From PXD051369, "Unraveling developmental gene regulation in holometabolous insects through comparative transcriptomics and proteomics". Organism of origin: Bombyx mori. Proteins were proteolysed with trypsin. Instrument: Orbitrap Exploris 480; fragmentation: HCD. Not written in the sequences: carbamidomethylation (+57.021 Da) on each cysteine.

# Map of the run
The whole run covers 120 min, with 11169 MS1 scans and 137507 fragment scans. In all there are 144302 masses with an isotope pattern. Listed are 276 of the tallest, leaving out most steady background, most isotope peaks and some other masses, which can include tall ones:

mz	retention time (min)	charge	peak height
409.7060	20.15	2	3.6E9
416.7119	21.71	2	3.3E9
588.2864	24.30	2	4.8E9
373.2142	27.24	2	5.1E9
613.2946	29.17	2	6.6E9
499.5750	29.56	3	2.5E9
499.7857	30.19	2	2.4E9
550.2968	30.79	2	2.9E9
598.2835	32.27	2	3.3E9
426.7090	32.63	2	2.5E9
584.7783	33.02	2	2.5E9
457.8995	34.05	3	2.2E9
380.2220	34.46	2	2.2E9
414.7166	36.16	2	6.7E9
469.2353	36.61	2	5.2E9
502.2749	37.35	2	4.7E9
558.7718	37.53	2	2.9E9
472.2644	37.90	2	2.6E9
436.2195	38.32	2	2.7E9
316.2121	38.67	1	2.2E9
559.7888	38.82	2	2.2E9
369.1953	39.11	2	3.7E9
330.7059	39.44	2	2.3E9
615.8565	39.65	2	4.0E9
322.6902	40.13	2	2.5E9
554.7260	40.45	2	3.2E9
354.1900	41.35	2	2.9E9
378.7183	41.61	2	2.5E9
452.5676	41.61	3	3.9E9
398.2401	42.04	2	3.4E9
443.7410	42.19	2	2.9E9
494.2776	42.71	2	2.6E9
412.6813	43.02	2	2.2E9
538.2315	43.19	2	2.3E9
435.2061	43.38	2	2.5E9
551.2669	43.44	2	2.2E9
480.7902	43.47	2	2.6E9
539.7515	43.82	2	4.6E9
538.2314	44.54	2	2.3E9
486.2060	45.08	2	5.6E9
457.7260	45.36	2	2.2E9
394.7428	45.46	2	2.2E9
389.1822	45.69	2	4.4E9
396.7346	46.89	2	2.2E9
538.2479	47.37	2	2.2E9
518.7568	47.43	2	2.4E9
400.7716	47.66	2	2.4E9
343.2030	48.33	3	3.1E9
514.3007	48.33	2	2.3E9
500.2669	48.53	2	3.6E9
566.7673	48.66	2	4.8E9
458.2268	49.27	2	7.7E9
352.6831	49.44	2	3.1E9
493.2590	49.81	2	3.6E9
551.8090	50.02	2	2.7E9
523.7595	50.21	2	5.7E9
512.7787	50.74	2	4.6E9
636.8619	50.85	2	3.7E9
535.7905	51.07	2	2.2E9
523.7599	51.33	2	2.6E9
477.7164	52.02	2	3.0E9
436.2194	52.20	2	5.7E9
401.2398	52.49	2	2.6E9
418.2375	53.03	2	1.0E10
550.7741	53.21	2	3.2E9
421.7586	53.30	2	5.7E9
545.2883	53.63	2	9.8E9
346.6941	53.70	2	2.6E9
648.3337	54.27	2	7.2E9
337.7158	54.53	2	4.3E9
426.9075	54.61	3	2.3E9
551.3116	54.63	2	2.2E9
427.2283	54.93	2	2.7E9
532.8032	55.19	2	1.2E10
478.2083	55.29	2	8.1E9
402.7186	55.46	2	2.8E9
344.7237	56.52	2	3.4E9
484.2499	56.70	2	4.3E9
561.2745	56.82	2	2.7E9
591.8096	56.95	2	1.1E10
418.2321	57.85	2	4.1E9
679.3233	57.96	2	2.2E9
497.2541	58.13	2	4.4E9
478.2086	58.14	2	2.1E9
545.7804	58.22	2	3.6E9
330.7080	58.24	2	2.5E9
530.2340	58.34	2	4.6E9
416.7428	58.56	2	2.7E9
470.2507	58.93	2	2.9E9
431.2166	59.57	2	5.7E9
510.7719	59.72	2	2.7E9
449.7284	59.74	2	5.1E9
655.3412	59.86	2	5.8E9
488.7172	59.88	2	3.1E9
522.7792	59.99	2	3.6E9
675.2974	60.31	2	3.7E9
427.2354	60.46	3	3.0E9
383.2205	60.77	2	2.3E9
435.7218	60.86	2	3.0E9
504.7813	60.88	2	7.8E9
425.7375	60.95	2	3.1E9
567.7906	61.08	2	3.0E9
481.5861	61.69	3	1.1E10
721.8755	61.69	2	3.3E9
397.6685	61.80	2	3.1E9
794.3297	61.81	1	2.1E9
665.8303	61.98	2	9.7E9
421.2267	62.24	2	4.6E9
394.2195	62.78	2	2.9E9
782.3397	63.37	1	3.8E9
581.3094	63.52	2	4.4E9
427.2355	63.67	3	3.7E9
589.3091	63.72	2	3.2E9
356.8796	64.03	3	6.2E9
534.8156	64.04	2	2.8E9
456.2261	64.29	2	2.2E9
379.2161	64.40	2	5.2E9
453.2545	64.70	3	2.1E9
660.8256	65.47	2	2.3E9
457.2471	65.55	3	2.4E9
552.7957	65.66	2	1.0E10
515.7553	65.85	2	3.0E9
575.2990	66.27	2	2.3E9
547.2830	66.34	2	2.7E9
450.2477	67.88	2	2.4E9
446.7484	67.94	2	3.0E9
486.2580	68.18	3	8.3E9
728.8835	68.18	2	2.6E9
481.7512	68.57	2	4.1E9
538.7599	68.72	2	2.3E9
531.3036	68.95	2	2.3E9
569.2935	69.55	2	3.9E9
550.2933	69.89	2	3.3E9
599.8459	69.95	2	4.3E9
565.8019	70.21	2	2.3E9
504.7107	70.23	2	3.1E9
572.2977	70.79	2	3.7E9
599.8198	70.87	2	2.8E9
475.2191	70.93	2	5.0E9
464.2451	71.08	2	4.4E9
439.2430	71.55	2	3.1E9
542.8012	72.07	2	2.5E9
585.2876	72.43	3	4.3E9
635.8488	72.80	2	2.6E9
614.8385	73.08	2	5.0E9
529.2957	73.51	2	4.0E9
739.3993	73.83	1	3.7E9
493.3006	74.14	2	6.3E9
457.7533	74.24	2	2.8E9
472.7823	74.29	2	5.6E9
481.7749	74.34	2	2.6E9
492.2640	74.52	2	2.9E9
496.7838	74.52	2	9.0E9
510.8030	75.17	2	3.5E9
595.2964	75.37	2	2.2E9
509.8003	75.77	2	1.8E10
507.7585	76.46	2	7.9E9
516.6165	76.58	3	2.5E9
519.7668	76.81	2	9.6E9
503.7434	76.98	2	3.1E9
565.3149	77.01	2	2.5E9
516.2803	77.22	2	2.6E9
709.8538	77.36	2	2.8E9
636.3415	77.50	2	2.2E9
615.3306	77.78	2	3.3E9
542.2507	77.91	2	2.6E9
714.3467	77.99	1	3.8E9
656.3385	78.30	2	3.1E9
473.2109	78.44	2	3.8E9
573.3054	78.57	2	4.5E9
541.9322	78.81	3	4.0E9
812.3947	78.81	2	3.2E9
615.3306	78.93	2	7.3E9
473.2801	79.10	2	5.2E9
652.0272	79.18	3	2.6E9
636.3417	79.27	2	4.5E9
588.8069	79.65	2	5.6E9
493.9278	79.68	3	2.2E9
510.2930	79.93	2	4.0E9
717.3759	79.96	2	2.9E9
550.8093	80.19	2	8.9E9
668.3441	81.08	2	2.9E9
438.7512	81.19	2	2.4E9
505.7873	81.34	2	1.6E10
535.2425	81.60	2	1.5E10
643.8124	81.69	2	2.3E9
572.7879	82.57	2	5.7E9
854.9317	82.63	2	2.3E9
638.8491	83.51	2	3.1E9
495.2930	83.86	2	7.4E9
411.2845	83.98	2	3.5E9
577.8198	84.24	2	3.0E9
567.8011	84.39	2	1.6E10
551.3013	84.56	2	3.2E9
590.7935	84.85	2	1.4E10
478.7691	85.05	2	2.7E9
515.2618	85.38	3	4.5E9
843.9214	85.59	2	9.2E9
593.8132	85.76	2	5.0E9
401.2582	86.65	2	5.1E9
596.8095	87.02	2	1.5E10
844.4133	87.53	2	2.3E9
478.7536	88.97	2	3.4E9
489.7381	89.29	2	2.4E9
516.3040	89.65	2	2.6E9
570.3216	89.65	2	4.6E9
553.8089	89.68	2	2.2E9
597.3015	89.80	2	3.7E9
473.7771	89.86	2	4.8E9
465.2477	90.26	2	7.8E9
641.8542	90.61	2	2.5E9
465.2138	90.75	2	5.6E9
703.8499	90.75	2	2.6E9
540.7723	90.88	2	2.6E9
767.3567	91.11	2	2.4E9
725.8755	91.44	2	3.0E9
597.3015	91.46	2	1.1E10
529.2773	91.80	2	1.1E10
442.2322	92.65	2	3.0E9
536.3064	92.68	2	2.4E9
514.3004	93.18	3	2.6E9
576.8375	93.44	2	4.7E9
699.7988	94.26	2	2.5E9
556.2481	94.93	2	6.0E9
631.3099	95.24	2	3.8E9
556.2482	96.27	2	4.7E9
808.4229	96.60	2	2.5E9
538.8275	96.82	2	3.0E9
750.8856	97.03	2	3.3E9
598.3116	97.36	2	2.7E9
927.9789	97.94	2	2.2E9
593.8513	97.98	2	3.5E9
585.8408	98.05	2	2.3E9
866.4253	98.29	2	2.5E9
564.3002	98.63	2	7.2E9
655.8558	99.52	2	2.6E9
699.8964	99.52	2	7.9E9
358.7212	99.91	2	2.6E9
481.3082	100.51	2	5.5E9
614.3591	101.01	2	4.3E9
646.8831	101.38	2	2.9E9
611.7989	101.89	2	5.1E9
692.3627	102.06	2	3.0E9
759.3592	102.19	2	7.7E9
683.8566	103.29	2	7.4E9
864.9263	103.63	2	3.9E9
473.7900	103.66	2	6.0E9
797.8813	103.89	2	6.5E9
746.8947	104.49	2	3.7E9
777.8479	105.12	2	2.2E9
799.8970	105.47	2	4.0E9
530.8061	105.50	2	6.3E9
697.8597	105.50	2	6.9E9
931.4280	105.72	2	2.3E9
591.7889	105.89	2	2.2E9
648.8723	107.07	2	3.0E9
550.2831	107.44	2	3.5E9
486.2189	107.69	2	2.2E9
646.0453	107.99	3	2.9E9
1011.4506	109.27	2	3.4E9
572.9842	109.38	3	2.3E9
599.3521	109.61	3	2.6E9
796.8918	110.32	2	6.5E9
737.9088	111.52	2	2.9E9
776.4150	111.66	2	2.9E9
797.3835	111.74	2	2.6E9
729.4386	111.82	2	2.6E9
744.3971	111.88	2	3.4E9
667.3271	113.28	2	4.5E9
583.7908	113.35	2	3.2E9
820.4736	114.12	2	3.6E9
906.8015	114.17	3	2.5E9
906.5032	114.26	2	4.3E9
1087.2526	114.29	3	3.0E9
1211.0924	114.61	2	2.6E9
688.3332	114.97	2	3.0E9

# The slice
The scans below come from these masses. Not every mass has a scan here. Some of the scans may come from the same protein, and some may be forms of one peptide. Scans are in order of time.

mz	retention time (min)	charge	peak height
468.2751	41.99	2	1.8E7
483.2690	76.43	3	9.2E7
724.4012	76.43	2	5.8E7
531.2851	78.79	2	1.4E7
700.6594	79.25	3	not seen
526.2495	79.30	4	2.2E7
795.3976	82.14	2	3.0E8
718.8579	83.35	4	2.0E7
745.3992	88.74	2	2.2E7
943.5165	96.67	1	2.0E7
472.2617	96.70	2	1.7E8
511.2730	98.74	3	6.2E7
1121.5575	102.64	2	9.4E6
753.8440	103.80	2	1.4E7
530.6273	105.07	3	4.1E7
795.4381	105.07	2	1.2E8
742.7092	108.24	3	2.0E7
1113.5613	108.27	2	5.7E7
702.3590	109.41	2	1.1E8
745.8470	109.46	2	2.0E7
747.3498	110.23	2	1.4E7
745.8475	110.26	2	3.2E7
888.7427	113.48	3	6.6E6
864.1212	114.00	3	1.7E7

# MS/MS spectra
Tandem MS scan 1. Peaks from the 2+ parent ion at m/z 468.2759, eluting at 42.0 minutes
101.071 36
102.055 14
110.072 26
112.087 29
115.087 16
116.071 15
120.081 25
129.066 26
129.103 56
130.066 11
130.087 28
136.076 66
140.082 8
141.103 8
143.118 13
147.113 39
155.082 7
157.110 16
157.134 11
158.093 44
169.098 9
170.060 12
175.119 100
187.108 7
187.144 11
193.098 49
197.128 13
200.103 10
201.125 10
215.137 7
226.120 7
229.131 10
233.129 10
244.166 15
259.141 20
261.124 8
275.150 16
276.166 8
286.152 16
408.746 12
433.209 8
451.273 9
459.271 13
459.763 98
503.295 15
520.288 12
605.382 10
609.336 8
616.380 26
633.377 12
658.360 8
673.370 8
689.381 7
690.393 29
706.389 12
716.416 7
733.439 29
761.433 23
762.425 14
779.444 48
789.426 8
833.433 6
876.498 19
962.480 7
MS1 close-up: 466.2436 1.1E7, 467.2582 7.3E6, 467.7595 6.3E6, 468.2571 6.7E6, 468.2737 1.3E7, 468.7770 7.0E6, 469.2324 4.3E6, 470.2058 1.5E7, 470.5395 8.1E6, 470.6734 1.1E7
Matched peaks: 101.071 GA-CO internal, 112.087 imm. R-NH3, 129.066 GA internal, 136.076 imm. Y, 157.110 y1-H2O, 158.093 y1-NH3, 175.119 y1, 201.125 LS internal, 229.131 y2-NH3, 286.152 y3-NH3, 459.271 precursor-H2O²⁺, 459.763 precursor-NH3²⁺, 503.295 y5, 520.288 b4, 605.382 a5, 616.380 y6, 633.377 b5, 673.370 b6-NH3, 690.393 b6, 733.439 a7, 761.433 b7, 779.444 y7
First choice: RYLSLGAR - high, 99%
Protein: Aminopeptidase (101745887, I3VR83)

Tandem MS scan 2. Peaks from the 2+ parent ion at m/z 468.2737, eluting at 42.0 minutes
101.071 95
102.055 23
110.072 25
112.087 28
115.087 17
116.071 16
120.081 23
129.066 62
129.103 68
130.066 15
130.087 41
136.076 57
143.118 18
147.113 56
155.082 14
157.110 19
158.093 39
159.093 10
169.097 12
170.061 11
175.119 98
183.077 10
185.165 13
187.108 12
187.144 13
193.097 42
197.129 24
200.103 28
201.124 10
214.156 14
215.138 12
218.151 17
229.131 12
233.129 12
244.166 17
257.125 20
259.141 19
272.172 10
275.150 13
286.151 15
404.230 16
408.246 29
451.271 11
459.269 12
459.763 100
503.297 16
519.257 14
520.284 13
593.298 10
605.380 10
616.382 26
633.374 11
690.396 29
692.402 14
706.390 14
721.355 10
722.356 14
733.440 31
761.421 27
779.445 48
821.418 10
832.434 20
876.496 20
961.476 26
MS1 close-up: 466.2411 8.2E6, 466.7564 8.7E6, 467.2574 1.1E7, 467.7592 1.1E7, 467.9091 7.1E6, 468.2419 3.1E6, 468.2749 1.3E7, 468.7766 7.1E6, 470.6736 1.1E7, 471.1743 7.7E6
The same precursor as scan 1 and at about the same time. The peaks in common include scan 1's b4, b5, b6, b7, y1, y5, y6 and y7.
Matched peaks: 112.087 imm. R-NH3, 136.076 imm. Y, 157.110 y1-H2O, 158.093 y1-NH3, 175.119 y1, 229.131 y2-NH3, 286.151 y3-NH3, 459.269 precursor-H2O²⁺, 459.763 precursor-NH3²⁺, 503.297 y5, 520.284 b4, 605.380 a5, 616.382 y6, 633.374 b5, 690.396 b6, 733.440 a7, 761.421 b7, 779.445 y7
First choice: RYLSLGAR - high, 99%
Protein: Aminopeptidase (101745887, I3VR83)
Looks chimeric with: AGAQIEANKDWAK (3+), giving 129.066 b2, 147.113 y1, 200.103 b3, 218.151 y2, 404.230 y3, 519.257 y4, 832.434 y7, 961.476 y8

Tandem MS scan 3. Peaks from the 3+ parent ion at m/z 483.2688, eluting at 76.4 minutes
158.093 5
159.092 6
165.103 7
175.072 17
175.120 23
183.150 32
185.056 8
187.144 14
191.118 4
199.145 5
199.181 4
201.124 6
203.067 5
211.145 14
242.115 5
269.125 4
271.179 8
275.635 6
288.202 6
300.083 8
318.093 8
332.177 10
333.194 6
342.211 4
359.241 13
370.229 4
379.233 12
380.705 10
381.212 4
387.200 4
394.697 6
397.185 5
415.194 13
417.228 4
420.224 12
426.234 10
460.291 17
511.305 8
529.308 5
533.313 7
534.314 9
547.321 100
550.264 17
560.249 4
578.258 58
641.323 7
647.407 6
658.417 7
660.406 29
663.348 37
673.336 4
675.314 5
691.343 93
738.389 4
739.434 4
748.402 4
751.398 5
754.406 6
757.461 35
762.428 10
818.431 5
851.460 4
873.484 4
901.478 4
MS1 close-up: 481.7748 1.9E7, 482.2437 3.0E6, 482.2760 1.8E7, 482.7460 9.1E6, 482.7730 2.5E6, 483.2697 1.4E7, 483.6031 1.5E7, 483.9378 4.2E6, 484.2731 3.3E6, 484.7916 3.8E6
Matched peaks: 158.093 y1-NH3, 175.120 y1, 183.150 LP-CO internal, 201.124 LS internal, 211.145 LP internal, 269.125 b2-NH3, 271.179 y2-NH3, 288.202 y2, 342.211 y3-NH3, 359.241 y3, 370.229 y7-H2O²⁺, 379.233 y7²⁺, 387.200 a3, 394.697 b6²⁺, 397.185 b3-H2O, 415.194 b3, 460.291 y4, 529.308 y5-H2O, 547.321 y5, 550.264 a4, 560.249 b4-H2O, 578.258 b4, 660.406 y6, 663.348 a5, 673.336 b5-H2O, 691.343 b5, 757.461 y7, 873.484 a7, 901.478 b7
First choice: EREYLPLSTALR - high, 99%
Protein: Aminopeptidase (101745887, I3VR83)

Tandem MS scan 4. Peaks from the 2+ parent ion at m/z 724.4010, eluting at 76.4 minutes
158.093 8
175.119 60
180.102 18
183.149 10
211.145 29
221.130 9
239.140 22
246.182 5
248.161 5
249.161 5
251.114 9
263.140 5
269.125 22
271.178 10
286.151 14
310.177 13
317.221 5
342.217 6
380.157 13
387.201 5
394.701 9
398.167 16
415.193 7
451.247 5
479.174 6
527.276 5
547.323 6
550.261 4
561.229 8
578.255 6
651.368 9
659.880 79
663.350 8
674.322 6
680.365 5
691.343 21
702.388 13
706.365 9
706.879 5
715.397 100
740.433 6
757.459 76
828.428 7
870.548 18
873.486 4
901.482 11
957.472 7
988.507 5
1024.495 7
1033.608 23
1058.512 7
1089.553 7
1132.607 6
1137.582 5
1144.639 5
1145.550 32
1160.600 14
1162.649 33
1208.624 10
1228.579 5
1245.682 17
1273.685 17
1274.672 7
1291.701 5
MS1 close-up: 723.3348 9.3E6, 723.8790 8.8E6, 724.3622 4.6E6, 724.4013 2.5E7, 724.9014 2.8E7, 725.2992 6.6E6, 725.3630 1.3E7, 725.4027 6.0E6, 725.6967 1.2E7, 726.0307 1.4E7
Same neutral mass as scan 3, at another charge and at about the same time. Recurring here: scan 3's b3, b4, b5, b6²⁺, b7, y1, y5 and y7.
Matched peaks: 158.093 y1-NH3, 175.119 y1, 183.149 LP-CO internal, 211.145 LP internal, 269.125 b2-NH3, 271.178 y2-NH3, 286.151 b2, 342.217 y3-NH3, 387.201 a3, 394.701 b6²⁺, 398.167 b3-NH3, 415.193 b3, 451.247 b7²⁺, 547.323 y5, 550.261 a4, 561.229 b4-NH3, 578.255 b4, 651.368 y11-NH3²⁺, 659.880 y11²⁺, 663.350 a5, 674.322 b5-NH3, 691.343 b5, 715.397 precursor-H2O²⁺, 740.433 y7-NH3, 757.459 y7, 870.548 y8, 873.486 a7, 901.482 b7, 988.507 b8, 1033.608 y9, 1089.553 b9, 1132.607 a10, 1144.639 y10-H2O, 1160.600 b10, 1162.649 y10, 1245.682 a11, 1273.685 b11
First choice: EREYLPLSTALR - high, 99%
Protein: Aminopeptidase (101745887, I3VR83)

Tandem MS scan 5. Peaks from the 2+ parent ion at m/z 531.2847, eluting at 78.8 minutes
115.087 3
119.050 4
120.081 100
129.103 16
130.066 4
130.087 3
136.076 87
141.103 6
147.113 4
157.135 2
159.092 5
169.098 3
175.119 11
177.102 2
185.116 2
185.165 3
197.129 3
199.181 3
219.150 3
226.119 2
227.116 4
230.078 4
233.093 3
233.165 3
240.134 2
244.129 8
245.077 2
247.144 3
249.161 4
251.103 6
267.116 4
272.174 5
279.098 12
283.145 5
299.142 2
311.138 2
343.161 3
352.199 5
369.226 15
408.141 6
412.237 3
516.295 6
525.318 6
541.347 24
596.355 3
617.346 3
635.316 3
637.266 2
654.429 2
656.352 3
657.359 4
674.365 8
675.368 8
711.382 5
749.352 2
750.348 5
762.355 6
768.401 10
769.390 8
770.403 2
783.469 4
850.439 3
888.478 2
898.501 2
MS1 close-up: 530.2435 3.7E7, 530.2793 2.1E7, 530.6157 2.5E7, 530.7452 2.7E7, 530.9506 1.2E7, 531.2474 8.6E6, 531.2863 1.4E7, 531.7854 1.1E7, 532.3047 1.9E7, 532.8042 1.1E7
Matched peaks: 136.076 imm. Y, 175.119 y1, 251.103 a2, 279.098 b2, 408.141 b3, 541.347 y5, 654.429 y6, 783.469 y7, 898.501 y8
First choice: YDEIPVLGR - high, 99%
Protein: Aminopeptidase (101745887, I3VR83)
Looks chimeric with: SRPALADGFGTFPPR (3+), giving 272.174 y2, 369.226 y3, 516.295 y4, 525.318 b5, 596.355 b6, 674.365 y6, 711.382 b7, 768.401 b8

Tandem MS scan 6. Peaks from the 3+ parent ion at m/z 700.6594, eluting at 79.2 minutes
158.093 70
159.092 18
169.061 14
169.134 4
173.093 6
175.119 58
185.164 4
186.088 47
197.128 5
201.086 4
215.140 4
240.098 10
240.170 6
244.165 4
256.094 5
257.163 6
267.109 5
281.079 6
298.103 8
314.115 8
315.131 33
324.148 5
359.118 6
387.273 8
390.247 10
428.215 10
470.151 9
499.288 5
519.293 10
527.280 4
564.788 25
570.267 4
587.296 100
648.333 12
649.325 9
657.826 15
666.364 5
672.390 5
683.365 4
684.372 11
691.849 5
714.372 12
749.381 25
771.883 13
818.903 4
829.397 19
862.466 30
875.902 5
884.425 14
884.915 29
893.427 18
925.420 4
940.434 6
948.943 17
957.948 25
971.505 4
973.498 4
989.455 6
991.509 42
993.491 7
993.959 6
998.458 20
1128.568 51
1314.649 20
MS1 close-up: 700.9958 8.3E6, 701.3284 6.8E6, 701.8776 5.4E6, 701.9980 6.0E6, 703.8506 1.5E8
Matched peaks: 158.093 a2, 159.092 imm. W, 169.061 b2-NH3, 173.093 AE-CO internal, 175.119 y1, 186.088 b2, 197.128 LT-H2O internal, 201.086 AE internal, 215.140 LT internal, 267.109 HE internal, 298.103 b3-NH3, 315.131 b3, 324.148 WH internal, 359.118 QDD internal, 390.247 y3, 519.293 y4, 564.788 y9²⁺, 648.333 y5, 657.826 y10²⁺, 714.372 y11²⁺, 749.381 y6, 771.883 y12²⁺, 829.397 y13²⁺, 862.466 y7, 884.425 y14-H2O²⁺, 884.915 y14-NH3²⁺, 893.427 y14²⁺, 948.943 y15-H2O²⁺, 957.948 y15²⁺, 973.498 y8-H2O, 991.509 y8, 1128.568 y9, 1314.649 y10
First choice: NAEQDDLWHELTEESKR - high, 99%
Protein: Aminopeptidase (101745887, I3VR83)

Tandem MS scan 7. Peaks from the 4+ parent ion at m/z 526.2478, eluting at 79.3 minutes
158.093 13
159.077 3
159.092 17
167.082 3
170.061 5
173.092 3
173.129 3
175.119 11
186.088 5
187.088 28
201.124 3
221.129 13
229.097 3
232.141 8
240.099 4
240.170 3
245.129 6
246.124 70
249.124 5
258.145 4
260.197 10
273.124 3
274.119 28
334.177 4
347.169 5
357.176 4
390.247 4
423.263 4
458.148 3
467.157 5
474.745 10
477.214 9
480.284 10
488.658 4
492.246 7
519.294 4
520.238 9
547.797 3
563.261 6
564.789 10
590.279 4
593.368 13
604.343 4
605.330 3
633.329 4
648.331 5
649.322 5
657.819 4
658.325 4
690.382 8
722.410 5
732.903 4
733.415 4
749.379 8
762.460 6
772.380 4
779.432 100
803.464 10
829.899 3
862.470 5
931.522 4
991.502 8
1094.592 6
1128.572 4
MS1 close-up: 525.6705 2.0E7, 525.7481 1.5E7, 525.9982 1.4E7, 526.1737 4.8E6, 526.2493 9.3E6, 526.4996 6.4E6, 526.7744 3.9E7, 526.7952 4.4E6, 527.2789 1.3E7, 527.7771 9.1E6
Matched peaks: 158.093 a2, 159.092 imm. W, 175.119 y1, 186.088 b2, 390.247 y3, 519.294 y4, 564.789 y9²⁺, 648.331 y5, 649.322 y10-NH3²⁺, 657.819 y10²⁺, 658.325 y10²⁺ 13C, 749.379 y6, 862.470 y7, 991.502 y8, 1128.572 y9
First choice: NAEQDDLWHELTEESKR via the M+2 peak - high, 98%
Protein: Aminopeptidase (101745887, I3VR83)

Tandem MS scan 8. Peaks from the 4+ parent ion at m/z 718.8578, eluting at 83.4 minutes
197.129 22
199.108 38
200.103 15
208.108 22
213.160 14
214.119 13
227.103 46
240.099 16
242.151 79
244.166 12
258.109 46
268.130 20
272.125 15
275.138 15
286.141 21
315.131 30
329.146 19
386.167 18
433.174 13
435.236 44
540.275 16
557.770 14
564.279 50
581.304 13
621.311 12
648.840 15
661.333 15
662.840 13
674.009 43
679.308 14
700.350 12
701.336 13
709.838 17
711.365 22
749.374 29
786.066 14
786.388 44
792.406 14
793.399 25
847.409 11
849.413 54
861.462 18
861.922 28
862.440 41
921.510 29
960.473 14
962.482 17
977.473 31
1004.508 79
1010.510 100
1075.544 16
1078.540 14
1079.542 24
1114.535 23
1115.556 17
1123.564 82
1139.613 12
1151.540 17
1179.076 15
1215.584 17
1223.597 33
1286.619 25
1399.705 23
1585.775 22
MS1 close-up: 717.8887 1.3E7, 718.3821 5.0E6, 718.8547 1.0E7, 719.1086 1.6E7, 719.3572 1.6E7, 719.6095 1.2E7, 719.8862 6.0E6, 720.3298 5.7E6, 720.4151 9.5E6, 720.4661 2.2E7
Matched peaks: 199.108 PE-CO internal, 200.103 AAG internal, 214.119 AAA internal, 227.103 PE internal, 240.099 EQ-H2O internal, 242.151 b3, 258.109 EQ internal, 286.141 GLD internal, 315.131 GEQ internal, 329.146 AAGE internal, 386.167 AGEQ internal, 435.236 y3, 557.770 y9²⁺, 564.279 y4, 661.333 PEPSLH internal, 674.009 y17³⁺, 679.308 y5, 700.350 y12²⁺, 749.374 y19³⁺, 793.399 y13²⁺, 849.413 y7, 861.922 y14²⁺, 977.473 y8, 1010.510 y17²⁺, 1114.535 y9, 1123.564 y19²⁺, 1179.076 y20-NH3²⁺, 1215.584 y10, 1286.619 y11, 1399.705 y12, 1585.775 y13
First choice: VAAAGEQPEPSLHWLATHQGLDEPYR - high, 99%
Protein: Aminopeptidase (101745887, I3VR83)

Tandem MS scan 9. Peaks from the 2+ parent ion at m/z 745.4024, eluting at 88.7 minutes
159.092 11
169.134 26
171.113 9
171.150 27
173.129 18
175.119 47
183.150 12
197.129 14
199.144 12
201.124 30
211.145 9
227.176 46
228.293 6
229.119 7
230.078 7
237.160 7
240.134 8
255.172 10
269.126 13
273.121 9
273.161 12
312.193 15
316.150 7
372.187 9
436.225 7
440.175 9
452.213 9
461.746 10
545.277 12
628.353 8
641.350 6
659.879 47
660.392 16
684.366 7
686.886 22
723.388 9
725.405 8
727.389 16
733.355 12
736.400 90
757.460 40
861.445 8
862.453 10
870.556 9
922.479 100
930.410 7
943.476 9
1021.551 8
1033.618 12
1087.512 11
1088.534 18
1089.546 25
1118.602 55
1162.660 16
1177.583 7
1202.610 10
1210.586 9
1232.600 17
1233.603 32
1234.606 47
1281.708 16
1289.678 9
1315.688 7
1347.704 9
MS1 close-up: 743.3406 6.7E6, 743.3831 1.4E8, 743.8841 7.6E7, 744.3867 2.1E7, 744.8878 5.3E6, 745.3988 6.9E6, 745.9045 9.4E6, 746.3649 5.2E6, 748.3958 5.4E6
Matched peaks: no assignments
First choice: none found

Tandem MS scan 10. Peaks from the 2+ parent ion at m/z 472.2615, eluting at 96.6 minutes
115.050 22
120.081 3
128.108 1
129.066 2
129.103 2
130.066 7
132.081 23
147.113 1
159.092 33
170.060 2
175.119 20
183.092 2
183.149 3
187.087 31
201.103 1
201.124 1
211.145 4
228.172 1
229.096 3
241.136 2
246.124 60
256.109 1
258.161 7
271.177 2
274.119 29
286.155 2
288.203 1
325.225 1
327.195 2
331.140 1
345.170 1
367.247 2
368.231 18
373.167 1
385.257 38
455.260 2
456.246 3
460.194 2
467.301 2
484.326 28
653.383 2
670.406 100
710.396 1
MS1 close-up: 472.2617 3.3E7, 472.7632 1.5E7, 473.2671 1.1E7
Matched peaks: 159.092 imm. W, 175.119 y1, 183.149 PL-CO internal, 211.145 PL internal, 246.124 a2, 256.109 b2-H2O, 258.161 WV-CO internal, 271.177 y2-NH3, 274.119 b2, 286.155 WV internal, 288.203 y2, 327.195 y5-NH3²⁺, 345.170 WW-CO internal, 367.247 y3-H2O, 368.231 y3-NH3, 373.167 WW internal, 385.257 y3, 467.301 y4-NH3, 484.326 y4, 653.383 y5-NH3, 670.406 y5
First choice: SWWVPLR - high, 99%
Protein: Aminopeptidase (101745887, I3VR83)

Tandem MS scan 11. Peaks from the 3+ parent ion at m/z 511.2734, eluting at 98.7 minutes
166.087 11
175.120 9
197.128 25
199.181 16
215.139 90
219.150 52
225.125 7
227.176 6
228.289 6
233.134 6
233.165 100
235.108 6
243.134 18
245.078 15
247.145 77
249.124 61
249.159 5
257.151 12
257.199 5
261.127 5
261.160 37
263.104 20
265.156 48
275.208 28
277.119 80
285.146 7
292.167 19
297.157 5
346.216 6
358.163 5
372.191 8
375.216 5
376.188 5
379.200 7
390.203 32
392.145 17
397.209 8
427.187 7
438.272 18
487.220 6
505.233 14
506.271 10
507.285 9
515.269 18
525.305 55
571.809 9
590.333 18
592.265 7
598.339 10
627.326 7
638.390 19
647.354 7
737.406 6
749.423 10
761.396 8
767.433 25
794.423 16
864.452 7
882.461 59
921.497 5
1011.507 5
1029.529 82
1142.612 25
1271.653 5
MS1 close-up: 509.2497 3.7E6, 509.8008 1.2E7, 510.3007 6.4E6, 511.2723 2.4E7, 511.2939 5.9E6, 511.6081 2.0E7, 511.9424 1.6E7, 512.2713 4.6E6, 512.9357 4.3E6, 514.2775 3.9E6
Matched peaks: 215.139 EI-CO internal, 225.125 EI-H2O internal, 233.165 a2, 235.108 FD-CO internal, 243.134 EI internal, 245.078 DE internal, 249.124 FE-CO internal, 257.199 y2-H2O, 261.160 b2, 263.104 FD internal, 275.208 y2, 277.119 FE internal, 292.167 YK internal, 358.163 DEI internal, 372.191 b3-H2O, 375.216 y6-H2O²⁺, 376.188 IFD internal, 379.200 SYK internal, 390.203 b3, 392.145 FDE internal, 438.272 y3, 505.233 EIFD internal, 515.269 y8²⁺, 525.305 y4, 571.809 y9²⁺, 627.326 y10-H2O²⁺, 638.390 y5, 749.423 y6-H2O, 767.433 y6, 864.452 y7-H2O, 882.461 y7, 1011.507 y8-H2O, 1029.529 y8, 1142.612 y9, 1271.653 y10
First choice: IFEIFDEISYKK - high, 99%
Protein: Aminopeptidase (101745887, I3VR83)

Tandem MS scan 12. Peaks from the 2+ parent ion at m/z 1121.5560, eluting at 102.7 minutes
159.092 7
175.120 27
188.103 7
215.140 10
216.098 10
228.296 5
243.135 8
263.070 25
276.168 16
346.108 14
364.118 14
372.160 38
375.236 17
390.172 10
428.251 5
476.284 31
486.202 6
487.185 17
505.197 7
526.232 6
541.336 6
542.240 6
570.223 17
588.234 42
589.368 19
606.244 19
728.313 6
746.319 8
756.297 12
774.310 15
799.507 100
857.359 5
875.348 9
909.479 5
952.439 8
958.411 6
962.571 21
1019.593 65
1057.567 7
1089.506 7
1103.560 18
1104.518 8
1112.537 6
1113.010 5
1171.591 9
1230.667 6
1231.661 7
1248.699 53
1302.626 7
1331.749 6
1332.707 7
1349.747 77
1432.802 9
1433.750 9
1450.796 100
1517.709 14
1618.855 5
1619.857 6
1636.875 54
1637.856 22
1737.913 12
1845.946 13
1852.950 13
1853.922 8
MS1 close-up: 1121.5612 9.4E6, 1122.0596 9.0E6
Matched peaks: 159.092 imm. W, 175.120 y1, 215.140 a2, 243.135 b2, 263.070 M[Oxidation]D internal, 276.168 y2, 346.108 M[Oxidation]DT-H2O internal, 364.118 M[Oxidation]DT internal, 372.160 b3-H2O, 375.236 y3, 390.172 b3, 476.284 y4, 487.185 b4-H2O, 505.197 b4, 588.234 b5-H2O, 589.368 y5, 606.244 b5, 774.310 b6-H2O, 799.507 y7, 962.571 y8, 1019.593 y9, 1248.699 y11, 1349.747 y12, 1450.796 y13, 1618.855 y14-H2O, 1619.857 y14-NH3, 1636.875 y14, 1737.913 y15, 1852.950 y16
First choice: EIM[Oxidation]DTWTTQTGYPILTVTR - high, 99%
Protein: Aminopeptidase (101745887, I3VR83)

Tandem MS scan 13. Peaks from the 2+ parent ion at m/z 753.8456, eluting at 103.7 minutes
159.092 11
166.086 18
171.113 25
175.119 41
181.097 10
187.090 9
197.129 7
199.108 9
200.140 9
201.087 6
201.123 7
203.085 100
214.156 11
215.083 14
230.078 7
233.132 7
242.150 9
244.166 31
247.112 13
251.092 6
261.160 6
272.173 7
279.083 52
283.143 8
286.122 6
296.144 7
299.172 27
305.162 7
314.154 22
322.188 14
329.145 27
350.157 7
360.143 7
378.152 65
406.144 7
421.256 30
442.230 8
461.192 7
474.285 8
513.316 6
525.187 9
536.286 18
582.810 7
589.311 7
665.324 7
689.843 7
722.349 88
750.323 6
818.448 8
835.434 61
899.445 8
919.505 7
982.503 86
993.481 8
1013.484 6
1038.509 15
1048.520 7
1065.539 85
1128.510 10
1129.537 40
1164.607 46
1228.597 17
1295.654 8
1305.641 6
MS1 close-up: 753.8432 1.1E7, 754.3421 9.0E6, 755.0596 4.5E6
Matched peaks: 171.113 LG internal, 175.119 y1, 247.112 VM[Oxidation] internal, 251.092 a2, 261.160 FL internal, 279.083 b2, 305.162 y2-NH3, 314.154 b3-CH4SO, 322.188 y2, 350.157 a3, 360.143 b3-H2O, 378.152 b3, 421.256 y3, 461.192 b4-CH4SO, 525.187 b4, 536.286 y4, 665.324 y5, 722.349 y6, 835.434 y7, 982.503 y8, 1065.539 y9-CH4SO, 1129.537 y9, 1164.607 y10-CH4SO, 1228.597 y10, 1295.654 y11-CH4SO
First choice: M[Oxidation]MVM[Oxidation]FLGEDVFR - medium, 65% or MM[Oxidation]VM[Oxidation]FLGEDVFR - very low, 35%
Same sequence; the site is what is uncertain.
Protein: Aminopeptidase (101745887, I3VR83)
Looks chimeric with: ESYDNFYDWIR (2+), giving 474.285 y3, 589.311 y4, 899.445 y6, 1013.484 y7, 1128.510 y8

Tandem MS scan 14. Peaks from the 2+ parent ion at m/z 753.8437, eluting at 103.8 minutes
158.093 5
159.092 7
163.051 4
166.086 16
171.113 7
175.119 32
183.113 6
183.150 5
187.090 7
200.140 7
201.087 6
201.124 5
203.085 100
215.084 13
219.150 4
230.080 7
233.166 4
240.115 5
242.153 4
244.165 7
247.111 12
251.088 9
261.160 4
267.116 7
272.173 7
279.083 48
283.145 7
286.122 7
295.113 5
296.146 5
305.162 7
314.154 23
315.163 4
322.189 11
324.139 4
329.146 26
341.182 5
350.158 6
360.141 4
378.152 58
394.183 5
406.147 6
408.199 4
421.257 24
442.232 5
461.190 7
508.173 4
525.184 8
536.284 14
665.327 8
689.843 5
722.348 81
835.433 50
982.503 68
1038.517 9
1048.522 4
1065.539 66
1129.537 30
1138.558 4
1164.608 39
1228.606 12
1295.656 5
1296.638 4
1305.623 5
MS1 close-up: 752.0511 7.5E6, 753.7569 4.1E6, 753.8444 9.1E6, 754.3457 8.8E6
Matched peaks: 158.093 y1-NH3, 171.113 LG internal, 175.119 y1, 215.084 b2-CH4SO, 233.166 FL-CO internal, 247.111 VM[Oxidation] internal, 251.088 a2, 261.160 FL internal, 267.116 M[Oxidation]F-CO internal, 279.083 b2, 295.113 M[Oxidation]F internal, 305.162 y2-NH3, 314.154 b3-CH4SO, 322.189 y2, 350.158 a3, 360.141 b3-H2O, 378.152 b3, 394.183 VM[Oxidation]F internal, 408.199 M[Oxidation]FL internal, 421.257 y3, 461.190 b4-CH4SO, 525.184 b4, 536.284 y4, 665.327 y5, 722.348 y6, 835.433 y7, 982.503 y8, 1065.539 y9-CH4SO, 1129.537 y9, 1164.608 y10-CH4SO, 1228.606 y10, 1295.656 y11-CH4SO
First choice: M[Oxidation]MVM[Oxidation]FLGEDVFR - low, 55% or MM[Oxidation]VM[Oxidation]FLGEDVFR - low, 45%
Same sequence; the site is what is uncertain.
Protein: Aminopeptidase (101745887, I3VR83)

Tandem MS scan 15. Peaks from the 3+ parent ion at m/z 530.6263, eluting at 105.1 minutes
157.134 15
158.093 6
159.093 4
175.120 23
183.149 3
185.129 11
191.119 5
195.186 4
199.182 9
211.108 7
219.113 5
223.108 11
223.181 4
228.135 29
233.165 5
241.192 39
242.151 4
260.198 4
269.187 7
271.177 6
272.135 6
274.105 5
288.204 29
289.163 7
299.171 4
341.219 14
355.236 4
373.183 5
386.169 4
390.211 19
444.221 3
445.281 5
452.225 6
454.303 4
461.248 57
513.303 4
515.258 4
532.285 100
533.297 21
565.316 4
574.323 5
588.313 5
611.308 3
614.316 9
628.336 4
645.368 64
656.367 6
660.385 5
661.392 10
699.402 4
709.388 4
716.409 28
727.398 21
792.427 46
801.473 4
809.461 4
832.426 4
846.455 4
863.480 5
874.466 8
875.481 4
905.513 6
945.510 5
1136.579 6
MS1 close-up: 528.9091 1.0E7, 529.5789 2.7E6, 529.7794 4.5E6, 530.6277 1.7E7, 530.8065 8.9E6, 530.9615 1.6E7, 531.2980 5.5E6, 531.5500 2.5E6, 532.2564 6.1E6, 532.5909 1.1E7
Matched peaks: 157.134 AL-CO internal, 158.093 y1-NH3, 175.120 y1, 185.129 AL internal, 191.119 AF-CO internal, 211.108 b2-NH3, 219.113 AF internal, 228.135 b2, 242.151 QL internal, 272.135 y2-NH3, 274.105 SDA internal, 289.163 y2, 341.219 b3, 355.236 QLI internal, 373.183 y3-NH3, 390.211 y3, 444.221 y4-NH3, 454.303 b4, 461.248 y4, 515.258 y5-NH3, 532.285 y5, 628.336 y6-NH3, 645.368 y6, 656.367 b6, 699.402 a7, 709.388 b7-H2O, 716.409 y7, 727.398 b7, 846.455 y8-NH3, 863.480 y8, 874.466 b8, 945.510 b9, 1136.579 y11
First choice: VQLISDAFALAATNR - high, 99%
Protein: Aminopeptidase (101745887, I3VR83)

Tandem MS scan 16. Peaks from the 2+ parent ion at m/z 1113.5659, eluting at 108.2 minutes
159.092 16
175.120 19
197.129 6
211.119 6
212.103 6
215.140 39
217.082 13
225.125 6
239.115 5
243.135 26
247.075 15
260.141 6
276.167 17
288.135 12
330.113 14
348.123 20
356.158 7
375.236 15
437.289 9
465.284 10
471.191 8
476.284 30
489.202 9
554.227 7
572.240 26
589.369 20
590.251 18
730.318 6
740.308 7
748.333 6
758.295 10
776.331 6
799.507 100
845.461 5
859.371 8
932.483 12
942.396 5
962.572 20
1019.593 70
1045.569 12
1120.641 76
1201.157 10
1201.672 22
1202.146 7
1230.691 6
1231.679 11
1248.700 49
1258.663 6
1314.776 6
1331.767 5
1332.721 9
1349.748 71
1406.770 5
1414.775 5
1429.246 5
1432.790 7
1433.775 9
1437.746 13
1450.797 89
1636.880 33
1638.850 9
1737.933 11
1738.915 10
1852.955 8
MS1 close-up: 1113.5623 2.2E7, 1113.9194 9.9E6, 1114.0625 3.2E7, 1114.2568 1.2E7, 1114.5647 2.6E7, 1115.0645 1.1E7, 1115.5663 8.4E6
Relative to scan 12, this peptide measures about 15.98 Da lighter. The peaks in common include that scan's y8, y9, y11, y12, y13, y14, y15 and y16. Moved by the same mass: scan 12's b5 to 590.251.
Matched peaks: 159.092 imm. W, 175.120 y1, 215.140 a2, 217.082 DT internal, 225.125 b2-H2O, 243.135 b2, 247.075 MD internal, 260.141 TW-CO internal, 276.167 y2, 288.135 TW internal, 330.113 MDT-H2O internal, 348.123 MDT internal, 375.236 y3, 471.191 b4-H2O, 476.284 y4, 489.202 b4, 572.240 b5-H2O, 589.369 y5, 590.251 b5, 748.333 a6, 776.331 b6, 799.507 y7, 859.371 b7-H2O, 962.572 y8, 1019.593 y9, 1120.641 y10, 1230.691 y11-H2O, 1231.679 y11-NH3, 1248.700 y11, 1332.721 y12-NH3, 1349.748 y12, 1432.790 y13-H2O, 1433.775 y13-NH3, 1450.797 y13, 1636.880 y14, 1737.933 y15, 1852.955 y16
First choice: EIMDTWTTQTGYPILTVTR - high, 99%
Protein: Aminopeptidase (101745887, I3VR83)

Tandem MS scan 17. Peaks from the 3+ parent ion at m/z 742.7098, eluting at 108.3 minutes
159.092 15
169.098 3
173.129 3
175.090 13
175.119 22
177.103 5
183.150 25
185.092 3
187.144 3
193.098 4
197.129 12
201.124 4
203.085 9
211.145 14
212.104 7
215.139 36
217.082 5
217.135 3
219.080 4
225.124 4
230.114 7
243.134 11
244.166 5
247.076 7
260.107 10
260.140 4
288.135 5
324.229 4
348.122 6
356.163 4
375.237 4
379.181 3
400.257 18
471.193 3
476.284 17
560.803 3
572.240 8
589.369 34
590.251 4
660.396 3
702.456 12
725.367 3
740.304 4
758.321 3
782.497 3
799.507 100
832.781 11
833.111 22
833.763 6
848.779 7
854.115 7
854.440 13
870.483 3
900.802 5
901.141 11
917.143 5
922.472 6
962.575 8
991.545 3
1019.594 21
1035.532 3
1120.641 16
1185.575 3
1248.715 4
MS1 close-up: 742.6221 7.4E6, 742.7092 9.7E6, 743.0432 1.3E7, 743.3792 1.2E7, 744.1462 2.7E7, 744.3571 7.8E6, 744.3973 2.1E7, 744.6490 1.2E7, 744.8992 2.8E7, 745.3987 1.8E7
Same neutral mass as scan 16, at another charge and at about the same time. Recurring here: scan 16's y1, y3, y4, y5, y7, y8, y9 and y10.
Matched peaks: 159.092 imm. W, 173.129 TV-CO internal, 175.119 y1, 183.150 PI-CO internal, 201.124 TV internal, 211.145 PI internal, 212.104 TQ-H2O internal, 215.139 a2, 217.082 DT internal, 219.080 MD-CO internal, 225.124 b2-H2O, 230.114 TQ internal, 243.134 b2, 247.076 MD internal, 260.140 TW-CO internal, 288.135 TW internal, 324.229 PIL internal, 348.122 MDT internal, 356.163 b3-H2O, 375.237 y3, 400.257 y7²⁺, 471.193 b4-H2O, 476.284 y4, 572.240 b5-H2O, 589.369 y5, 590.251 b5, 702.456 y6, 758.321 b6-H2O, 799.507 y7, 962.575 y8, 1019.594 y9, 1120.641 y10
First choice: EIMDTWTTQTGYPILTVTR - high, 99%
Protein: Aminopeptidase (101745887, I3VR83)

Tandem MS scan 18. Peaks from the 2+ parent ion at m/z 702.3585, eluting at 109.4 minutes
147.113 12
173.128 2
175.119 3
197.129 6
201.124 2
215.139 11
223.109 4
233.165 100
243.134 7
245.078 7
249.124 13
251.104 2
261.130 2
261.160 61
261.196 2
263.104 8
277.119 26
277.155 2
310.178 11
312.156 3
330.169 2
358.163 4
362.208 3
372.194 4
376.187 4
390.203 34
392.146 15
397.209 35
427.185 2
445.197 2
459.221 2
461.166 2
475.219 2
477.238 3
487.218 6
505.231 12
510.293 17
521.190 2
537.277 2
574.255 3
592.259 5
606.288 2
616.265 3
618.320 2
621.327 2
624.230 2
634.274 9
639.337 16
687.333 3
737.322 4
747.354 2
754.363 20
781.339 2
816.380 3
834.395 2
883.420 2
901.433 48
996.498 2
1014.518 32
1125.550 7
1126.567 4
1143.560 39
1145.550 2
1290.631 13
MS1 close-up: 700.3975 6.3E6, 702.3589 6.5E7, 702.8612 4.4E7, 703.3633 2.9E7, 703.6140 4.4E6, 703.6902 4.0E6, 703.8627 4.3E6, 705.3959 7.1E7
Compared with scan 11, the neutral mass is about 128.10 Da lighter. Shared peaks include scan 11's b2 and b3. Shifted by that mass: scan 11's y2 to 147.113 (y1 here), y3 to 310.178 (y2 here), y4 to 397.209 (y3 here), y5 to 510.293 (y4 here), y6 to 639.337 (y5 here).
Matched peaks: 147.113 y1, 173.128 IS-CO internal, 201.124 IS internal, 215.139 EI-CO internal, 223.109 SY-CO internal, 233.165 a2, 243.134 EI internal, 245.078 DE internal, 249.124 FE-CO internal, 251.104 SY internal, 261.160 b2, 263.104 FD internal, 277.119 FE internal, 310.178 y2, 312.156 EIS-H2O internal, 330.169 EIS internal, 358.163 DEI internal, 362.208 a3, 372.194 b3-H2O, 376.187 IFD internal, 390.203 b3, 392.146 FDE internal, 397.209 y3, 445.197 DEIS internal, 505.231 EIFD internal, 510.293 y4, 621.327 y5-H2O, 639.337 y5, 754.363 y6, 883.420 y7-H2O, 901.433 y7, 996.498 y8-H2O, 1014.518 y8, 1125.550 y9-H2O, 1143.560 y9, 1290.631 y10
First choice: IFEIFDEISYK - high, 99%
Protein: Aminopeptidase (101745887, I3VR83)

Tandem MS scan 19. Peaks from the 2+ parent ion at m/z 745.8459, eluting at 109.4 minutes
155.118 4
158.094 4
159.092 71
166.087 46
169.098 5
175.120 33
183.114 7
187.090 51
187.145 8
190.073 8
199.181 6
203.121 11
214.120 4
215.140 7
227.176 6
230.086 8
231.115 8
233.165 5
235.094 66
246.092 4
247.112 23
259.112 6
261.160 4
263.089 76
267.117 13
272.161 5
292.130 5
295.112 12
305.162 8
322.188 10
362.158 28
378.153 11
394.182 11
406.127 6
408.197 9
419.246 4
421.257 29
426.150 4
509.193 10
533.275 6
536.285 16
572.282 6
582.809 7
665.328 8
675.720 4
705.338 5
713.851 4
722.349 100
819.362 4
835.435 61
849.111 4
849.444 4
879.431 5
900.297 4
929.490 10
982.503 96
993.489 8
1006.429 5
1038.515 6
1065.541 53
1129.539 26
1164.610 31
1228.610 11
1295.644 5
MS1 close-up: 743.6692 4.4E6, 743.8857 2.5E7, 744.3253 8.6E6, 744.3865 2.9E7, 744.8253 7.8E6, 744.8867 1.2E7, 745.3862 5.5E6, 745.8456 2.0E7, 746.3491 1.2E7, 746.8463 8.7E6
Matched peaks: 158.094 y1-NH3, 175.120 y1, 203.121 MV-CO internal, 231.115 MV internal, 233.165 FL-CO internal, 235.094 a2, 247.112 VM[Oxidation] internal, 261.160 FL internal, 263.089 b2, 267.117 M[Oxidation]F-CO internal, 295.112 M[Oxidation]F internal, 305.162 y2-NH3, 322.188 y2, 362.158 b3, 378.153 MVM[Oxidation] internal, 394.182 VM[Oxidation]F internal, 408.197 M[Oxidation]FL internal, 421.257 y3, 509.193 b4, 536.285 y4, 665.328 y5, 713.851 precursor-CH4SO²⁺, 722.349 y6, 835.435 y7, 982.503 y8, 1065.541 y9-CH4SO, 1129.539 y9, 1164.610 y10-CH4SO, 1228.610 y10, 1295.644 y11-CH4SO
First choice: MMVM[Oxidation]FLGEDVFR - high, 99%
Protein: Aminopeptidase (101745887, I3VR83)

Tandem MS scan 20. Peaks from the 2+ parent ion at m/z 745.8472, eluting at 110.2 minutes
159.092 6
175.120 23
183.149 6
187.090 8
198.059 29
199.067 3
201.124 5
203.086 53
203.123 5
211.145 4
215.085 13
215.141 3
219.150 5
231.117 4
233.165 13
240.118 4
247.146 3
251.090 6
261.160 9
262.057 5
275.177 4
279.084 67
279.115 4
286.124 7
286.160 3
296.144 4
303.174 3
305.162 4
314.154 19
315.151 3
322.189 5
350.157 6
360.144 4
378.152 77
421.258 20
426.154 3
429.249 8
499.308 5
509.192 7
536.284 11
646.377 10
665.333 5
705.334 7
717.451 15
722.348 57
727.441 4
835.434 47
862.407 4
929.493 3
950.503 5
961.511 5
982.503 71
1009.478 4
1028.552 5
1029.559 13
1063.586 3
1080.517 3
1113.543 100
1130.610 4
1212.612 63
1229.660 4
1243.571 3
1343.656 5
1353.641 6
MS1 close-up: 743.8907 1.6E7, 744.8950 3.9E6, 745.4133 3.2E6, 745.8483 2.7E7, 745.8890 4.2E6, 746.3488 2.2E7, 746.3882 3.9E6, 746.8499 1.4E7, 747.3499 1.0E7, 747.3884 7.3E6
Same precursor as scan 19. A modification may sit on another residue here, which would move the fragments between the two sites. Recurring here: that scan's y1, y2, y3, y4, y5, y6, y7 and y8.
Matched peaks: 175.120 y1, 203.123 MV-CO internal, 215.085 b2-CH4SO, 219.150 VF-CO internal, 231.117 MV internal, 233.165 FL-CO internal, 247.146 VF internal, 251.090 a2, 261.160 FL internal, 279.084 b2, 279.115 MF internal, 305.162 y2-NH3, 314.154 b3-CH4SO, 322.189 y2, 350.157 a3, 360.144 b3-H2O, 378.152 b3, 421.258 y3, 509.192 b4, 536.284 y4, 665.333 y5, 722.348 y6, 835.434 y7, 982.503 y8, 1113.543 y9, 1212.612 y10, 1343.656 y11
First choice: M[Oxidation]MVMFLGEDVFR - medium, 70% or MM[Oxidation]VMFLGEDVFR - very low, 30%
Same sequence; the site is what is uncertain.
Protein: Aminopeptidase (101745887, I3VR83)

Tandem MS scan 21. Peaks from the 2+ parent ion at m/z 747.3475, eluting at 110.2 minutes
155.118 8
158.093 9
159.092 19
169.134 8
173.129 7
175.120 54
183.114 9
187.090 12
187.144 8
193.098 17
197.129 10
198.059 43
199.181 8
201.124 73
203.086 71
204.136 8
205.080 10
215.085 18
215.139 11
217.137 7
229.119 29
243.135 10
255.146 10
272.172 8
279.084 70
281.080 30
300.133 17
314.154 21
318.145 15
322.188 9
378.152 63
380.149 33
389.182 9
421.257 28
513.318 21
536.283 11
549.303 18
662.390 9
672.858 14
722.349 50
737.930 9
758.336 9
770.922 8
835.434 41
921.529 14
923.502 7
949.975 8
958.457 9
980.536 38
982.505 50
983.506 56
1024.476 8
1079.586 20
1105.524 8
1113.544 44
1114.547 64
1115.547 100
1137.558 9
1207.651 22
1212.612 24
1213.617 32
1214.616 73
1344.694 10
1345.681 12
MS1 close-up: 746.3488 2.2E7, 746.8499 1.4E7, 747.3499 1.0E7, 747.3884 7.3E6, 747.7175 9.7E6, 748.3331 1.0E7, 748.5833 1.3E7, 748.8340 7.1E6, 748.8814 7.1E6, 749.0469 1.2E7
Matched peaks: 158.093 y1-NH3, 175.120 y1, 215.085 b2-CH4SO, 279.084 b2, 314.154 b3-CH4SO, 322.188 y2, 378.152 b3, 421.257 y3, 536.283 y4, 722.349 y6, 835.434 y7, 982.505 y8, 983.506 y8 13C, 1113.544 y9, 1114.547 y9 13C, 1115.547 y9 13C2, 1212.612 y10, 1213.617 y10 13C, 1214.616 y10 13C2
First choice: M[Oxidation]MVMFLGEDVFR via the M+3 peak - low, 50% or MM[Oxidation]VMFLGEDVFR via the M+3 peak - low, 40%
Same sequence; the site is what is uncertain.
Protein: Aminopeptidase (101745887, I3VR83)

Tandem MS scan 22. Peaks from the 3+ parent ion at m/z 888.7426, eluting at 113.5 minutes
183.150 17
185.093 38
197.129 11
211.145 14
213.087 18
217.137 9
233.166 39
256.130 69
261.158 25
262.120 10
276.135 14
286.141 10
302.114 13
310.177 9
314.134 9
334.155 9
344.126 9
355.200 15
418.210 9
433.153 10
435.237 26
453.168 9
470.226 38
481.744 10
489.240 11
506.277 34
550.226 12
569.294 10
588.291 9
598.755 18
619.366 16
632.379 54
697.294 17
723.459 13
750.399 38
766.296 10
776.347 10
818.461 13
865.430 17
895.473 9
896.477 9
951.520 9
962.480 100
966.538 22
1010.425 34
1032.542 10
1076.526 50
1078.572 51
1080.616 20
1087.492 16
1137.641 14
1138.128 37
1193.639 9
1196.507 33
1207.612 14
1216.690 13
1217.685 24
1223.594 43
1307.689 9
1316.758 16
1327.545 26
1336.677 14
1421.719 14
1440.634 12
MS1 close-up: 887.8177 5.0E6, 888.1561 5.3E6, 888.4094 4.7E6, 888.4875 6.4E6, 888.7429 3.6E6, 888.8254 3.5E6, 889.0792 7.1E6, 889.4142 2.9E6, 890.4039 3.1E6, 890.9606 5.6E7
Matched peaks: 185.093 PD-CO internal, 213.087 PD internal, 217.137 a2, 262.120 FN internal, 302.114 DW internal, 314.134 PTD internal, 344.126 PDM internal, 418.210 y3-NH3, 433.153 DWM internal, 435.237 y3, 481.744 y8²⁺, 506.277 y4, 550.226 PHDAE internal, 598.755 b10²⁺, 697.294 b6, 750.399 y6, 776.347 b7-H2O, 865.430 y7, 962.480 y8, 1010.425 b9, 1076.526 y9, 1196.507 b10, 1223.594 y10, 1327.545 b11, 1336.677 y11, 1440.634 b12
First choice: FPHDAEPTDWMLFNPDMIAPYR via the M+1 peak - high, 99%
Protein: Aminopeptidase (101745887, I3VR83)

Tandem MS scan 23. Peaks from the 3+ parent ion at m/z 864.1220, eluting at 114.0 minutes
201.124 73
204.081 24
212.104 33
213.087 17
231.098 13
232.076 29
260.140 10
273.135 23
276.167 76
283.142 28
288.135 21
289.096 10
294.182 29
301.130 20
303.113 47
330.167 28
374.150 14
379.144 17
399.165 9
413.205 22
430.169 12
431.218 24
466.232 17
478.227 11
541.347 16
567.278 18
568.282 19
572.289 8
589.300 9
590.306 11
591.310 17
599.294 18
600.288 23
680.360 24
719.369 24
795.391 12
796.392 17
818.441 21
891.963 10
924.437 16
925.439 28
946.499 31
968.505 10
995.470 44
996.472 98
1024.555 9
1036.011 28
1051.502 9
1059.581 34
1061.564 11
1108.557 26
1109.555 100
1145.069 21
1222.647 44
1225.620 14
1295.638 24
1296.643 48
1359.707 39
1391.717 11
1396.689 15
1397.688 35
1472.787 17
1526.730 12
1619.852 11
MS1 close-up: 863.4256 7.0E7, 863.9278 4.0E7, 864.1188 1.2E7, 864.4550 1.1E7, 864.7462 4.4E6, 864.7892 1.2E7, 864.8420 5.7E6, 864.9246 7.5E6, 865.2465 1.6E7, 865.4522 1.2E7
Matched peaks: 273.135 a2, 301.130 b2, 430.169 b3, 541.347 y5, 1024.555 y18²⁺, 1061.564 y9, 1391.717 y12
First choice: NWELLSETLLSDKYDEIPVLGR - fairly high, 90%
Protein: Aminopeptidase (101745887, I3VR83)
Looks chimeric with: SLETWIAEDLTGDFK (2+), giving 201.124 b2, 294.182 y2, 330.167 b3, 466.232 y4, 567.278 y5, 680.360 y6, 795.391 y7, 924.437 y8, 995.470 y9, 1108.557 y10

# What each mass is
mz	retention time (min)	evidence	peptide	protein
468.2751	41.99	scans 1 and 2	RYLSLGAR	Aminopeptidase (I3VR83)
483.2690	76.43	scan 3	EREYLPLSTALR	Aminopeptidase (I3VR83)
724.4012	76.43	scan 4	EREYLPLSTALR	Aminopeptidase (I3VR83)
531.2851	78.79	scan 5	YDEIPVLGR	Aminopeptidase (I3VR83)
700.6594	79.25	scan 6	NAEQDDLWHELTEESKR	Aminopeptidase (I3VR83)
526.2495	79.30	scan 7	NAEQDDLWHELTEESKR via the M+2 peak	Aminopeptidase (I3VR83)
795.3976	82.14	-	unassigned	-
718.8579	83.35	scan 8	VAAAGEQPEPSLHWLATHQGLDEPYR	Aminopeptidase (I3VR83)
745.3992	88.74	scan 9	unassigned	-
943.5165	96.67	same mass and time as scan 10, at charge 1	SWWVPLR	Aminopeptidase (I3VR83)
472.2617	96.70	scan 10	SWWVPLR	Aminopeptidase (I3VR83)
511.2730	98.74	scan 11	IFEIFDEISYKK	Aminopeptidase (I3VR83)
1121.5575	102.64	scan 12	EIM[Oxidation]DTWTTQTGYPILTVTR	Aminopeptidase (I3VR83)
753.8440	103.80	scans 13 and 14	M[Oxidation]MVM[Oxidation]FLGEDVFR (site uncertain)	Aminopeptidase (I3VR83)
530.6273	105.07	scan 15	VQLISDAFALAATNR	Aminopeptidase (I3VR83)
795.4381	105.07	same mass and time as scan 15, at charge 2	VQLISDAFALAATNR	Aminopeptidase (I3VR83)
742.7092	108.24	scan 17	EIMDTWTTQTGYPILTVTR	Aminopeptidase (I3VR83)
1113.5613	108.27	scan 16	EIMDTWTTQTGYPILTVTR	Aminopeptidase (I3VR83)
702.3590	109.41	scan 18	IFEIFDEISYK	Aminopeptidase (I3VR83)
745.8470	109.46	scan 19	MMVM[Oxidation]FLGEDVFR	Aminopeptidase (I3VR83)
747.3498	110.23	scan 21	M[Oxidation]MVMFLGEDVFR via the M+3 peak (site uncertain)	Aminopeptidase (I3VR83)
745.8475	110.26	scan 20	M[Oxidation]MVMFLGEDVFR (site uncertain)	Aminopeptidase (I3VR83)
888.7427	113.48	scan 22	FPHDAEPTDWMLFNPDMIAPYR via the M+1 peak	Aminopeptidase (I3VR83)
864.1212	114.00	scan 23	NWELLSETLLSDKYDEIPVLGR	Aminopeptidase (I3VR83)

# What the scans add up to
- Scans 1, 2, 3, 4, 5, 6, 7, 8, 10, 11, 12, 13, 14, 15, 16, 17, 18, 19, 20, 21, 22 and 23: 13 peptides of Aminopeptidase (101745887, I3VR83). These scans cover residues 420-431, 438-449, 463-479, 491-509, 522-529, 535-589, 596-632 and 648-659 of its 936 residues.